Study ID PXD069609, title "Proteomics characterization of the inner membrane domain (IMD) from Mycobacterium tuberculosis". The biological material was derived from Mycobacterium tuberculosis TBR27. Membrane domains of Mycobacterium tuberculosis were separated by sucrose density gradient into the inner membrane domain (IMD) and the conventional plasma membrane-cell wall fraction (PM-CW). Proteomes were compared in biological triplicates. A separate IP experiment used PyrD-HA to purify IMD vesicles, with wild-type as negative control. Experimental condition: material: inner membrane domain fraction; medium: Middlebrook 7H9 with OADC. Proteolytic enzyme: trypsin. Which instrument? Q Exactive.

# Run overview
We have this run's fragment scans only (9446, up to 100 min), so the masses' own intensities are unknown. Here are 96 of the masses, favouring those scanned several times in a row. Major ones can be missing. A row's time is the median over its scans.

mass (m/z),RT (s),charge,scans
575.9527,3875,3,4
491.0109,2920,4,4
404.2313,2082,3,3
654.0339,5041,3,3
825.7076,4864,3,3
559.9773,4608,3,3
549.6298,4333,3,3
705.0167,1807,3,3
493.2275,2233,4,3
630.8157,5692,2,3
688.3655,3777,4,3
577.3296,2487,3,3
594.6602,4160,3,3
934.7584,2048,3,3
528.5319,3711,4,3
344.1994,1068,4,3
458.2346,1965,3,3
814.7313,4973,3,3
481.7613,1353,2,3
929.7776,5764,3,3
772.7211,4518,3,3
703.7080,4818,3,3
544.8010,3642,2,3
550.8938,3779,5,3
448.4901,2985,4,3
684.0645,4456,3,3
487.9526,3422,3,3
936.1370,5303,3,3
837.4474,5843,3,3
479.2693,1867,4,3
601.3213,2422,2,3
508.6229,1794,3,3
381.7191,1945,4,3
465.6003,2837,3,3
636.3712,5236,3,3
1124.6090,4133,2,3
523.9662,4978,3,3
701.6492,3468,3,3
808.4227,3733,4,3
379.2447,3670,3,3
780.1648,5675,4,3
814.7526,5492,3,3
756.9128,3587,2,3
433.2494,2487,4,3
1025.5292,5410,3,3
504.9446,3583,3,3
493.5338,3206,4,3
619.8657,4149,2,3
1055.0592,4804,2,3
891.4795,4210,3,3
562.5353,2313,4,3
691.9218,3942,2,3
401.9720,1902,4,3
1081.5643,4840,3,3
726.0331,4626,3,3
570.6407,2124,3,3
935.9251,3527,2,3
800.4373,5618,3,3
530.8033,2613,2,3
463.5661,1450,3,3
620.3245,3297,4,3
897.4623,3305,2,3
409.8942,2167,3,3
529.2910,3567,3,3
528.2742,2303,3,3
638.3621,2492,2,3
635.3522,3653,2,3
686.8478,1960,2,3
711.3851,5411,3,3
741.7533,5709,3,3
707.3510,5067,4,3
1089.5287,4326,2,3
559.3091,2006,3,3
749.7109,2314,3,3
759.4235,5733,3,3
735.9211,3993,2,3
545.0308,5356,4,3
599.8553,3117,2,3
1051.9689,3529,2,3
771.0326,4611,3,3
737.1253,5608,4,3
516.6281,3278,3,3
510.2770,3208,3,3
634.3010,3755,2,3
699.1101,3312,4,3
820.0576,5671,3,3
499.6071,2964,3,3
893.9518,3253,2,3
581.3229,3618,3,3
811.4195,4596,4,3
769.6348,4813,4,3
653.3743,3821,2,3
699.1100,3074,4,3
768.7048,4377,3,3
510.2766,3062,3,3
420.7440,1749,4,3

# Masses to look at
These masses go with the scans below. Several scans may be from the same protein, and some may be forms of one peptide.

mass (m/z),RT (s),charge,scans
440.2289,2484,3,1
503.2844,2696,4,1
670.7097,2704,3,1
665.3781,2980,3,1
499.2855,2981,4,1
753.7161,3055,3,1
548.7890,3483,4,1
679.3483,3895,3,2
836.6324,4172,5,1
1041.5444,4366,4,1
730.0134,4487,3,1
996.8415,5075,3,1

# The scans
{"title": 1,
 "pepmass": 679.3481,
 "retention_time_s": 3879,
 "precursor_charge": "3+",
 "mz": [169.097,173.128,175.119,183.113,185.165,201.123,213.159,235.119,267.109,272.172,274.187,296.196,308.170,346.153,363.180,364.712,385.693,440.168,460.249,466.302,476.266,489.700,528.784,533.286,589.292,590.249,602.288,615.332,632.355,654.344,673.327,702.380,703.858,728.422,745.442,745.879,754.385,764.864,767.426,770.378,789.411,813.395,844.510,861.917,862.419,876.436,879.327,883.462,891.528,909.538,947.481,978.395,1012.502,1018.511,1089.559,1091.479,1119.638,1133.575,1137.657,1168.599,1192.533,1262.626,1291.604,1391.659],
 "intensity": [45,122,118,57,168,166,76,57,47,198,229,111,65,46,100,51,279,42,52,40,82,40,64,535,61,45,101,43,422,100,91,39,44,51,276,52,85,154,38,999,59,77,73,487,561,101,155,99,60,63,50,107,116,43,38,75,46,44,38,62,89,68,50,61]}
Hits:
1) ISIPPHEEC[Carbamidomethyl]EVLVGLGMR | confident
Protein: Manganese-exporting P-type ATPase (ctpC, P9WPT5)
Peak assignments: 862.419 y15++ iso1, 533.286 y5, 861.917 y15++, 632.355 y6, 745.442 y7, 185.165 internal VL-CO, 201.123 b2, 764.864 y13++, 173.128 a2, 175.119 y1, 296.196 b3-H2O, 363.180 y3, 1192.533 b10, 476.266 y4, 813.395 y14++, 213.159 internal VL, 844.510 y8, 1262.626 y11, 308.170 y6-NH3++, 1391.659 y12, 183.113 b2-H2O, 235.119 internal PH, 364.712 y7-NH3++, 728.422 y7-NH3, 1291.604 b11, 267.109 internal HE, 346.153 y3-NH3, 590.249 internal PPHEE, 1133.575 y10, 615.332 y6-NH3, 1018.511 precursor++

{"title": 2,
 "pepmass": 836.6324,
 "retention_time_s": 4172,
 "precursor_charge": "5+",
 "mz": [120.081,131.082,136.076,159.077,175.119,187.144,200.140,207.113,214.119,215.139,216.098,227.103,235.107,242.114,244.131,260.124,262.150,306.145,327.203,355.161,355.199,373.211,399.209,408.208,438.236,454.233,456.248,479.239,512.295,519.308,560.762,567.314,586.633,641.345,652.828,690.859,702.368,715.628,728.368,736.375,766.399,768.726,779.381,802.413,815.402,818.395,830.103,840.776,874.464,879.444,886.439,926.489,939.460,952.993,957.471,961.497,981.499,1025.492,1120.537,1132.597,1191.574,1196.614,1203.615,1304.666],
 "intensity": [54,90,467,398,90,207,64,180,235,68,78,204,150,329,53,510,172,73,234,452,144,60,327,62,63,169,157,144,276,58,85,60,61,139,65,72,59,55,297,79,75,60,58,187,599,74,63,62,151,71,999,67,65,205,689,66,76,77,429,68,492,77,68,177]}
Hits:
1) TGTLTVGRPVVTNIVAM[Oxidation]HKDWEPEQVLAYAASSEIHSR | confident
Protein: Manganese-exporting P-type ATPase (ctpC, P9WPT5)
Peak assignments: 886.439 y8, 957.471 y9, 815.402 y7, 260.124 b3, 1191.574 y11, 136.076 imm(Y), 355.161 internal PEQ, 1120.537 y10, 159.077 b2, 242.114 b3-H2O, 399.209 y3, 728.368 y6, 512.295 y4, 327.203 internal NIV, 187.144 internal TL-CO, 227.103 internal EP, 207.113 internal AY-CO, 1304.666 y12, 262.150 y2, 454.233 internal PEQV, 456.248 b5-H2O, 235.107 internal AY, 479.239 y9++, 355.199 b4-H2O, 641.345 y5, 175.119 y1, 131.082 a2, 216.098 internal TN, 766.399 y14++, 818.395 y21+++, 306.145 internal AYA, 879.444 y16++, 215.139 internal TL, 939.460 y9-H2O, 652.828 y12++, 408.208 y7++, 586.633 y16+++, 567.314 internal PEQVL, 373.211 b4, 702.368 y13++, 244.131 internal KD

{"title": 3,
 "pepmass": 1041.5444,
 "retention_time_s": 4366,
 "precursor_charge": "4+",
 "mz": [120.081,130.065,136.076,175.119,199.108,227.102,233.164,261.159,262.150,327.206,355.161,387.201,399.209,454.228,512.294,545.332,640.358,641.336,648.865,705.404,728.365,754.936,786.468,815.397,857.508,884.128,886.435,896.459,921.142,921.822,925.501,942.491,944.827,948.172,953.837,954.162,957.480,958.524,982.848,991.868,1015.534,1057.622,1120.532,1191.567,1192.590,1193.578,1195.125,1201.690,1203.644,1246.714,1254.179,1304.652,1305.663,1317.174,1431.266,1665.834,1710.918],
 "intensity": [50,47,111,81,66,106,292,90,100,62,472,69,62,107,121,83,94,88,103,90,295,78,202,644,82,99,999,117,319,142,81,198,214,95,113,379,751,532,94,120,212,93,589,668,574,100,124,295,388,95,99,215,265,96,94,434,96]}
Relative to scan 2, the neutral mass is about 15.98 Da lighter. Shared peaks include that scan's y5, y6, y7, y8, y9, y10, y11 and y12.
Hits:
1) TGTLTVGRPVVTNIVAMHKDWEPEQVLAYAASSEIHSR | fairly confident
Protein: Manganese-exporting P-type ATPase (ctpC, P9WPT5)
Peak assignments: 886.435 y8, 957.480 y9, 1191.567 y11, 815.397 y7, 1120.532 y10, 1192.590 y11 iso1, 355.161 internal PEQ, 1203.644 b22++, 728.365 y6, 1305.663 y12 iso1, 1304.652 y12, 1195.125 b22-NH3++, 512.294 y4, 953.837 b26+++, 136.076 imm(Y), 454.228 internal PEQV, 227.102 internal EP, 648.865 b13++, 262.150 y2, 1193.578 y11 iso2, 640.358 b13-NH3++, 705.404 b14++, 641.336 y5, 175.119 y1, 754.936 b15++, 199.108 internal EP-CO, 399.209 y3, 327.206 internal NIV

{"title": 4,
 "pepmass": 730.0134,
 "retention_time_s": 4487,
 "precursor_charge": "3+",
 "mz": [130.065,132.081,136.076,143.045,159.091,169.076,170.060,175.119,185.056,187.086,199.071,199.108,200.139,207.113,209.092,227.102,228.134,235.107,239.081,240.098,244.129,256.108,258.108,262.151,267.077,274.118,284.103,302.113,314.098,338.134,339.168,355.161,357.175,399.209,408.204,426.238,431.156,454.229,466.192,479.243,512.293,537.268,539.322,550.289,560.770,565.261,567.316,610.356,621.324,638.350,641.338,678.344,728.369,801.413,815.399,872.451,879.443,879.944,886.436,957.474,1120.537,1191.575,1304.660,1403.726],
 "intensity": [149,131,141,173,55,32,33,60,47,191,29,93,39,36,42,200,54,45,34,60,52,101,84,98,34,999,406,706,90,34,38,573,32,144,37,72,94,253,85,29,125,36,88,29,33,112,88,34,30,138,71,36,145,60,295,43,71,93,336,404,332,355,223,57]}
Against scan 3, the neutral mass is about 1975.13 Da lighter. Shared peaks include scan 3's y5, y6, y7, y8, y9, y10, y11 and y12.
Hits:
1) DWEPEQVLAYAASSEIHSR | confident
Protein: Manganese-exporting P-type ATPase (ctpC, P9WPT5)
Peak assignments: 274.118 a2, 302.113 b2, 355.161 internal PEQ, 284.103 b2-H2O, 957.474 y9, 1191.575 y11, 886.436 y8, 1120.537 y10, 815.399 y7, 454.229 internal PEQV, 1304.660 y12, 227.102 internal EP, 728.369 y6, 399.209 y3, 136.076 imm(Y), 638.350 internal PEQVLA, 512.293 y4, 262.151 y2, 431.156 b3, 199.108 internal EP-CO, 879.944 y16++ iso1, 567.316 internal PEQVL, 258.108 internal EQ, 879.443 y16++, 641.338 y5, 240.098 internal EQ-H2O, 175.119 y1, 1403.726 y13, 159.091 imm(W), 228.134 internal QV, 235.107 internal AY, 209.092 internal EP-H2O, 200.139 internal QV-CO, 339.168 internal EQV-H2O, 408.204 y7++, 207.113 internal AY-CO, 560.770 y10++, 357.175 internal EQV, 479.243 y9++

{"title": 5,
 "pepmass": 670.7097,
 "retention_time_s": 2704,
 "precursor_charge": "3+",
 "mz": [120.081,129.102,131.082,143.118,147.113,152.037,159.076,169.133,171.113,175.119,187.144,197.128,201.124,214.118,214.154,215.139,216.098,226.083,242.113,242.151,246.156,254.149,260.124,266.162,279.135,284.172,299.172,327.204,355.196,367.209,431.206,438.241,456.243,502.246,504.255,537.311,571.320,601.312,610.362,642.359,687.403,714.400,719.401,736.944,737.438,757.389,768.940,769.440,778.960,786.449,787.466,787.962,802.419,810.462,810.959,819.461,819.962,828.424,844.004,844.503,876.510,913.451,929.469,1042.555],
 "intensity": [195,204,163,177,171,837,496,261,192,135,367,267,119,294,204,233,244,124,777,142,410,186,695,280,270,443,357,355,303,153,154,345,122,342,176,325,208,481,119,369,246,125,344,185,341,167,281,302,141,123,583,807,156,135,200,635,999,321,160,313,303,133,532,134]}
Hits:
1) TGTLTVGRPVVTNIVAM[Oxidation]HK | confident
Protein: Manganese-exporting P-type ATPase (ctpC, P9WPT5)
Peak assignments: 819.962 y15++ iso1, 787.962 y15-CH4SO++ iso1, 242.113 b3-H2O, 260.124 b3, 819.461 y15++, 787.466 y15-CH4SO++, 159.076 b2, 601.312 y5, 284.172 y2, 327.204 internal NIV, 438.241 y4-CH4SO, 719.401 y13++, 502.246 y4, 537.311 y5-CH4SO, 355.196 b4-H2O, 769.440 y14++ iso1, 768.940 y14++, 266.162 y2-H2O, 687.403 y13-CH4SO++, 129.102 y1-H2O, 810.959 y15-NH3++, 736.944 y14-CH4SO++, 147.113 y1, 131.082 a2, 431.206 y3, 367.209 y3-CH4SO, 810.462 y15-H2O++, 714.400 y6, 786.449 b8, 456.243 b5-H2O

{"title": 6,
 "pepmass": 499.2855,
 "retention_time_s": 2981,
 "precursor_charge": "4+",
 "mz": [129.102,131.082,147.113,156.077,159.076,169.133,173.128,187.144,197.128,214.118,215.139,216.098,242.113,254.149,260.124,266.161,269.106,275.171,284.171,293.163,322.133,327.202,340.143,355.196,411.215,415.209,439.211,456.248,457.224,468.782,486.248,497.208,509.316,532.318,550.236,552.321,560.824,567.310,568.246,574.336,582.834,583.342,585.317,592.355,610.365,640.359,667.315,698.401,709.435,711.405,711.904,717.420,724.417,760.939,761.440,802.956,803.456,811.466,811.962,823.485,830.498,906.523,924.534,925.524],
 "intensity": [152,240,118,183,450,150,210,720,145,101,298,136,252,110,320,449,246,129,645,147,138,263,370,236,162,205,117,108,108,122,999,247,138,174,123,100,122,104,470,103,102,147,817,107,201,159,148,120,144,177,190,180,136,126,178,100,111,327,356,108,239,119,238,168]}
Relative to scan 5, the neutral mass is about 15.99 Da lighter. Recurring here: that scan's b2, b3, y1 and y2. Shifted by that mass, divided by the ion's charge: that scan's y3 to 415.209, y4 to 486.248, y5 to 585.317, y6 to 698.401, y13++ to 711.405.
Hits:
1) TGTLTVGRPVVTNIVAMHK | confident
Protein: Manganese-exporting P-type ATPase (ctpC, P9WPT5)
Peak assignments: 486.248 y4, 585.317 y5, 187.144 internal TL-CO, 284.171 y2, 159.076 b2, 266.161 y2-H2O, 340.143 internal AMH, 811.962 y15++ iso1, 811.466 y15++, 260.124 b3, 215.139 internal TL, 327.202 internal NIV, 242.113 b3-H2O, 269.106 internal MH, 131.082 a2, 355.196 b4-H2O, 415.209 y3, 711.904 y13++ iso1, 761.440 y14++ iso1, 711.405 y13++, 532.318 b11-H2O++, 640.359 b13-NH3++, 129.102 y1-H2O, 169.133 internal PV-CO, 583.342 b12-H2O++ iso1, 293.163 y5++, 197.128 internal PV, 216.098 internal TN, 760.939 y14++, 698.401 y6, 147.113 y1, 439.211 internal VAMH, 803.456 y15-NH3++ iso1, 456.248 b5-H2O, 582.834 b12-H2O++, 802.956 y15-NH3++
Probable second peptide in the scan: HSGTNAVLTLDIAGK, charge 3, m/z 499.61; its peaks: 275.171 y3, 497.208 b5, 568.246 b6, 667.315 b7, 717.420 y7, 830.498 y8

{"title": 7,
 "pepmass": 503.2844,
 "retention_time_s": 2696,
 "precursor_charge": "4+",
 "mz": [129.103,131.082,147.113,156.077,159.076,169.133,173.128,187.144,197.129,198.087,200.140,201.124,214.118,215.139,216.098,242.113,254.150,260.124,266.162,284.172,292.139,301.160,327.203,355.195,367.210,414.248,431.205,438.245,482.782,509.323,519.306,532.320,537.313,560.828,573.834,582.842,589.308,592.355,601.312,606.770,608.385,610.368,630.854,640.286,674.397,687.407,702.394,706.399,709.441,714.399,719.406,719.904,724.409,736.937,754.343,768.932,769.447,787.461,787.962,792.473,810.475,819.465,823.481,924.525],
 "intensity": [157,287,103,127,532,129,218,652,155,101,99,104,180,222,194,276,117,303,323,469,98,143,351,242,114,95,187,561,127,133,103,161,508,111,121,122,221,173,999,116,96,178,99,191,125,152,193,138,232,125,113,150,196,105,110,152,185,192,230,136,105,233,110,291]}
The same neutral mass as scan 5, at another charge and at about the same time. Recurring here: scan 5's y1, y2, y3, y5, y6, y13++, y14++ and y15++.
Hits:
1) TGTLTVGRPVVTNIVAM[Oxidation]HK | confident
Protein: Manganese-exporting P-type ATPase (ctpC, P9WPT5)
Peak assignments: 601.312 y5, 438.245 y4-CH4SO, 159.076 b2, 537.313 y5-CH4SO, 284.172 y2, 327.203 internal NIV, 266.162 y2-H2O, 260.124 b3, 131.082 a2, 242.113 b3-H2O, 355.195 b4-H2O, 819.465 y15++, 787.962 y15-CH4SO++ iso1, 787.461 y15-CH4SO++, 431.205 y3, 532.320 b11-H2O++, 129.103 y1-H2O, 768.932 y14++, 687.407 y13-CH4SO++, 719.904 y13++ iso1, 301.160 y5++, 482.782 b10-H2O++, 714.399 y6, 582.842 b12-H2O++, 367.210 y3-CH4SO, 719.406 y13++, 736.937 y14-CH4SO++, 147.113 y1, 414.248 internal TVGR

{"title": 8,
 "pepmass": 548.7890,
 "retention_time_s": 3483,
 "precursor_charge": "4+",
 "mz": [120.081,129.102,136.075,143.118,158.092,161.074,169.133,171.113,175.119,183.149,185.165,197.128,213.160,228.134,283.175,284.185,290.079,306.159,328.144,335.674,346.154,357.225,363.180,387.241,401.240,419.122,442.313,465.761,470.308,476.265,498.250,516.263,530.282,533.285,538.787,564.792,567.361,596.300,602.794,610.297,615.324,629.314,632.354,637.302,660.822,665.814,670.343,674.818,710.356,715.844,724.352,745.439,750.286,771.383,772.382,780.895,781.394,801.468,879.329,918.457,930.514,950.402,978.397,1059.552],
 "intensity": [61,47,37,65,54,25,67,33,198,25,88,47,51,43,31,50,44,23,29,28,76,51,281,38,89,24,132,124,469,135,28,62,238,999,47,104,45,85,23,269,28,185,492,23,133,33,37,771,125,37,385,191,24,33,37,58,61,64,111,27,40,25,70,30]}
Relative to scan 1, this peptide measures about 156.10 Da heavier. Recurring here: that scan's y1, y3, y4, y5, y6 and y7. Shifted by that mass: scan 1's b2 to 357.225 (b3 here).
Hits:
1) RISIPPHEEC[Carbamidomethyl]EVLVGLGMR | confident
Protein: Manganese-exporting P-type ATPase (ctpC, P9WPT5)
Peak assignments: 533.285 y5, 674.818 b11++, 632.354 y6, 470.308 b4, 724.352 b12++, 363.180 y3, 610.297 b10++, 530.282 b9++, 175.119 y1, 745.439 y7, 476.265 y4, 442.313 a4, 465.761 b8++, 401.240 b7++, 185.165 internal VL-CO, 346.154 y3-NH3, 143.118 internal GL-CO, 801.468 b7, 516.263 y5-NH3, 781.394 b13++ iso1, 780.895 b13++, 158.092 y1-NH3, 357.225 b3, 213.160 internal VL, 284.185 b5++, 567.361 b5, 290.079 internal EC[Carbamidomethyl], 228.134 internal GLG, 930.514 b8, 715.844 b12-NH3++, 772.382 b13-NH3++, 665.814 b11-H2O++, 171.113 internal GL, 1059.552 b9, 615.324 y6-NH3, 918.457 y16++, 419.122 internal EEC[Carbamidomethyl], 750.286 internal PPHEEC[Carbamidomethyl], 306.159 y2

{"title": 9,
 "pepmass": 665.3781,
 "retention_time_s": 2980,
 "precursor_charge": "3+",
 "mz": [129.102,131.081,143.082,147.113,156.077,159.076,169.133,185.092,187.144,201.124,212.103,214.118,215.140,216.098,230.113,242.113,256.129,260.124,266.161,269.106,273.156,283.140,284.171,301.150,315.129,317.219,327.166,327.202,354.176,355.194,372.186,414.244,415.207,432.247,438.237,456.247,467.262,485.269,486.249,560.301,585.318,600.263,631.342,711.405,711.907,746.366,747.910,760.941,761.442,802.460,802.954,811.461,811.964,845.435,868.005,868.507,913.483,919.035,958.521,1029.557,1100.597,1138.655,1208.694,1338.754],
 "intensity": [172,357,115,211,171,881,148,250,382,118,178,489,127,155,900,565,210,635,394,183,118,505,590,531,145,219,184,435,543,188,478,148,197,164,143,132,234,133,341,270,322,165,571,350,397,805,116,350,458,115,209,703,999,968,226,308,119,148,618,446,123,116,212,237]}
Same neutral mass as scan 6, in a different charge state and at about the same time. Shared peaks include that scan's y1, y2, y3, y4, y5, y13++, y14++ and y15++.
Hits:
1) TGTLTVGRPVVTNIVAMHK | confident
Protein: Manganese-exporting P-type ATPase (ctpC, P9WPT5)
Peak assignments: 811.964 y15++ iso1, 159.076 b2, 811.461 y15++, 260.124 b3, 284.171 y2, 242.113 b3-H2O, 761.442 y14++ iso1, 327.202 internal NIV, 711.907 y13++ iso1, 266.161 y2-H2O, 131.081 a2, 711.405 y13++, 760.941 y14++, 486.249 y4, 585.318 y5, 868.507 y16++ iso1, 868.005 y16++, 147.113 y1, 802.954 y15-NH3++, 415.207 y3, 355.194 b4-H2O, 129.102 y1-H2O, 414.244 internal TVGR, 456.247 b5-H2O, 913.483 y8, 802.460 y15-H2O++
Probable second peptide in the scan: SAAAALVDAGADAVK, charge 2, m/z 665.35; its peaks: 230.113 b3, 301.150 b4, 317.219 y3, 372.186 b5, 432.247 y4, 485.269 b6, 560.301 y6, 631.342 y7, 746.366 y8, 845.435 y9, 958.521 y10, 1029.557 y11, 1100.597 y12

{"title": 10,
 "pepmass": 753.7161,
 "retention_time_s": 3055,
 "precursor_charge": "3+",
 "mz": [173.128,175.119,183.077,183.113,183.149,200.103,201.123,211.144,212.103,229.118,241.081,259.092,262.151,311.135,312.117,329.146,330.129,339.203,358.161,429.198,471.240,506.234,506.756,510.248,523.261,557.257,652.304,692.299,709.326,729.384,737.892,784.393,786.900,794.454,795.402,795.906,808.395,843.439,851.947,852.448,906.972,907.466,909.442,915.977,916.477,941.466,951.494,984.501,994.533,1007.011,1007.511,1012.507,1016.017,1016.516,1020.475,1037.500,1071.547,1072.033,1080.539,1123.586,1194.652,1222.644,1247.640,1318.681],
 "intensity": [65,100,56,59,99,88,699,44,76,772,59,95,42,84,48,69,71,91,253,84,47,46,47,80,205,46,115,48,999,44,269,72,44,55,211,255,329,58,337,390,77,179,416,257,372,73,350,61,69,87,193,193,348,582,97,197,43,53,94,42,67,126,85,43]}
Hits:
1) VEEAQLDRAPIQTVGENFSR | confident
Protein: Manganese-exporting P-type ATPase (ctpC, P9WPT5)
Peak assignments: 709.326 y6, 229.118 b2, 201.123 a2, 1016.516 y18++ iso1, 909.442 y8, 852.448 y15++ iso1, 916.477 y16++ iso1, 951.494 y17++, 1016.017 y18++, 851.947 y15++, 808.395 y7, 737.892 y13++, 915.977 y16++, 795.906 b15-NH3++, 358.161 b3, 795.402 y14++, 523.261 y4, 1037.500 y9, 1012.507 b9, 1007.511 y18-NH3++, 907.466 y16-NH3++, 1222.644 b11, 652.304 y5, 175.119 y1, 183.149 internal PI-CO, 1020.475 y9-NH3, 259.092 internal EE, 1080.539 y19++, 339.203 internal PIQ, 200.103 internal AQ, 1007.011 y18-H2O++, 1247.640 y11, 429.198 b4, 311.135 internal EAQ-H2O, 510.248 y9-H2O++, 906.972 y16-H2O++, 941.466 b8, 330.129 internal EEA, 329.146 internal EAQ, 1194.652 a11, 984.501 a9, 241.081 internal EE-H2O, 843.439 y15-NH3++, 1072.033 y19-NH3++, 312.117 internal EEA-H2O, 692.299 y6-NH3, 471.240 b8++, 506.756 b9++, 506.234 y4-NH3, 557.257 b5, 729.384 y13-NH3++, 211.144 internal PI, 1318.681 y12, 262.151 y2

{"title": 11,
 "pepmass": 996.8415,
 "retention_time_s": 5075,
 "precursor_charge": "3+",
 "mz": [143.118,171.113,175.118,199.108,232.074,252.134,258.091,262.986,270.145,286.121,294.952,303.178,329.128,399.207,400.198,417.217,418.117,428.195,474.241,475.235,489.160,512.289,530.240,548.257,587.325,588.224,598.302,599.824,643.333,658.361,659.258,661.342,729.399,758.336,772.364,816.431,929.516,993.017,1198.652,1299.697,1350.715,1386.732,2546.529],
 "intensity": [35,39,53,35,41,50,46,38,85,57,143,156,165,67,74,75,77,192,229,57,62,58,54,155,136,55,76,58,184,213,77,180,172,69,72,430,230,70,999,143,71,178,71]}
Hits:
1) AMTMLLIAC[Carbamidomethyl]PC[Carbamidomethyl]AVGLSTPTAISAAIGNGAR | fairly confident
Protein: Manganese-exporting P-type ATPase (ctpC, P9WPT5)
Peak assignments: 1198.652 y13, 816.431 y9, 929.516 y10, 474.241 y5, 658.361 y7, 428.195 internal PC[Carbamidomethyl]AV, 643.333 b6-H2O, 661.342 b6, 1386.732 y15, 729.399 y8, 329.128 internal AC[Carbamidomethyl]P, 303.178 y3, 548.257 b5, 1299.697 y14, 587.325 y6, 270.145 internal PTA, 418.117 internal C[Carbamidomethyl]PC[Carbamidomethyl], 598.302 internal PC[Carbamidomethyl]AVGL, 417.217 y4, 400.198 y4-NH3, 399.207 y4-H2O, 489.160 internal AC[Carbamidomethyl]PC[Carbamidomethyl], 599.824 y13++, 286.121 b3-H2O, 530.240 b5-H2O, 175.118 y1, 252.134 internal PTA-H2O, 258.091 internal C[Carbamidomethyl]P, 232.074 internal AC[Carbamidomethyl], 171.113 internal AV, 143.118 internal AV-CO, 199.108 internal TP

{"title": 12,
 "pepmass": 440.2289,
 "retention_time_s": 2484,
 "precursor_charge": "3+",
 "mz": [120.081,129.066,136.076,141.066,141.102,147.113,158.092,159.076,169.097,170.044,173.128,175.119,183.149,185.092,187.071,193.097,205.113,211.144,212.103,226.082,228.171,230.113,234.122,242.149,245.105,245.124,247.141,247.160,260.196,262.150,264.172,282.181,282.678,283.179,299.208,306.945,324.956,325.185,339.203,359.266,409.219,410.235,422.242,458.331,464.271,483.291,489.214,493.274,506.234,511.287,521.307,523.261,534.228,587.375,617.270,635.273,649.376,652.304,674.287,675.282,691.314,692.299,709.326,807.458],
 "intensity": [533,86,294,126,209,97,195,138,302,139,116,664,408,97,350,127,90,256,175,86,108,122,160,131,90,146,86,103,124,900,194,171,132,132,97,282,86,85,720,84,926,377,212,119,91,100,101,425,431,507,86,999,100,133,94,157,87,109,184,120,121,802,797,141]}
Against scan 10, this peptide measures about 940.46 Da lighter. The peaks in common include scan 10's y1, y2, y4, y5 and y6. Moved by the same mass: scan 10's b11 to 282.181 (b3 here).
Hits:
1) APIQTVGENFSR | confident
Protein: Manganese-exporting P-type ATPase (ctpC, P9WPT5)
Peak assignments: 523.261 y4, 409.219 y3, 262.150 y2, 692.299 y6-NH3, 709.326 y6, 339.203 internal PIQ, 175.119 y1, 120.081 imm(F), 511.287 b5, 506.234 y4-NH3, 493.274 b5-H2O, 183.149 internal PI-CO, 410.235 b4, 187.071 internal GE, 169.097 b2, 211.144 internal PI, 141.102 a2, 158.092 y1-NH3, 264.172 b3-H2O, 212.103 internal QT-H2O, 282.181 b3, 635.273 y5-NH3, 245.124 y2-NH3, 159.076 internal GE-CO, 242.149 internal IQ, 230.113 internal QT, 691.314 y6-H2O, 652.304 y5, 483.291 a5, 205.113 y3++
Probable second peptide in the scan: AGYEVVLK, charge 2, m/z 439.75; its peaks: 129.066 b2, 147.113 y1, 260.196 y2, 359.266 y3, 458.331 y4, 587.375 y5, 807.458 y7

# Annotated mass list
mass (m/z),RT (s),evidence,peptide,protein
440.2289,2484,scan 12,APIQTVGENFSR,ctpC
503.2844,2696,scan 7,TGTLTVGRPVVTNIVAM[Oxidation]HK,ctpC
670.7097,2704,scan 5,TGTLTVGRPVVTNIVAM[Oxidation]HK,ctpC
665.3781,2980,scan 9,TGTLTVGRPVVTNIVAMHK,ctpC
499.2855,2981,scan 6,TGTLTVGRPVVTNIVAMHK,ctpC
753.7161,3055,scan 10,VEEAQLDRAPIQTVGENFSR,ctpC
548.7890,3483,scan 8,RISIPPHEEC[Carbamidomethyl]EVLVGLGMR,ctpC
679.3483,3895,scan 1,ISIPPHEEC[Carbamidomethyl]EVLVGLGMR,ctpC
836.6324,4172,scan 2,TGTLTVGRPVVTNIVAM[Oxidation]HKDWEPEQVLAYAASSEIHSR,ctpC
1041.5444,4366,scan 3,TGTLTVGRPVVTNIVAMHKDWEPEQVLAYAASSEIHSR,ctpC
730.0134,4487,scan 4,DWEPEQVLAYAASSEIHSR,ctpC
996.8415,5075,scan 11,AMTMLLIAC[Carbamidomethyl]PC[Carbamidomethyl]AVGLSTPTAISAAIGNGAR,ctpC

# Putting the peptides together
- Scans 1, 2, 3, 4, 5, 6, 7, 8, 9, 10, 11 and 12: 8 peptides of Manganese-exporting P-type ATPase (ctpC, P9WPT5). These scans cover residues 314-333, 356-385, 410-447 and 462-480 of its 718 residues.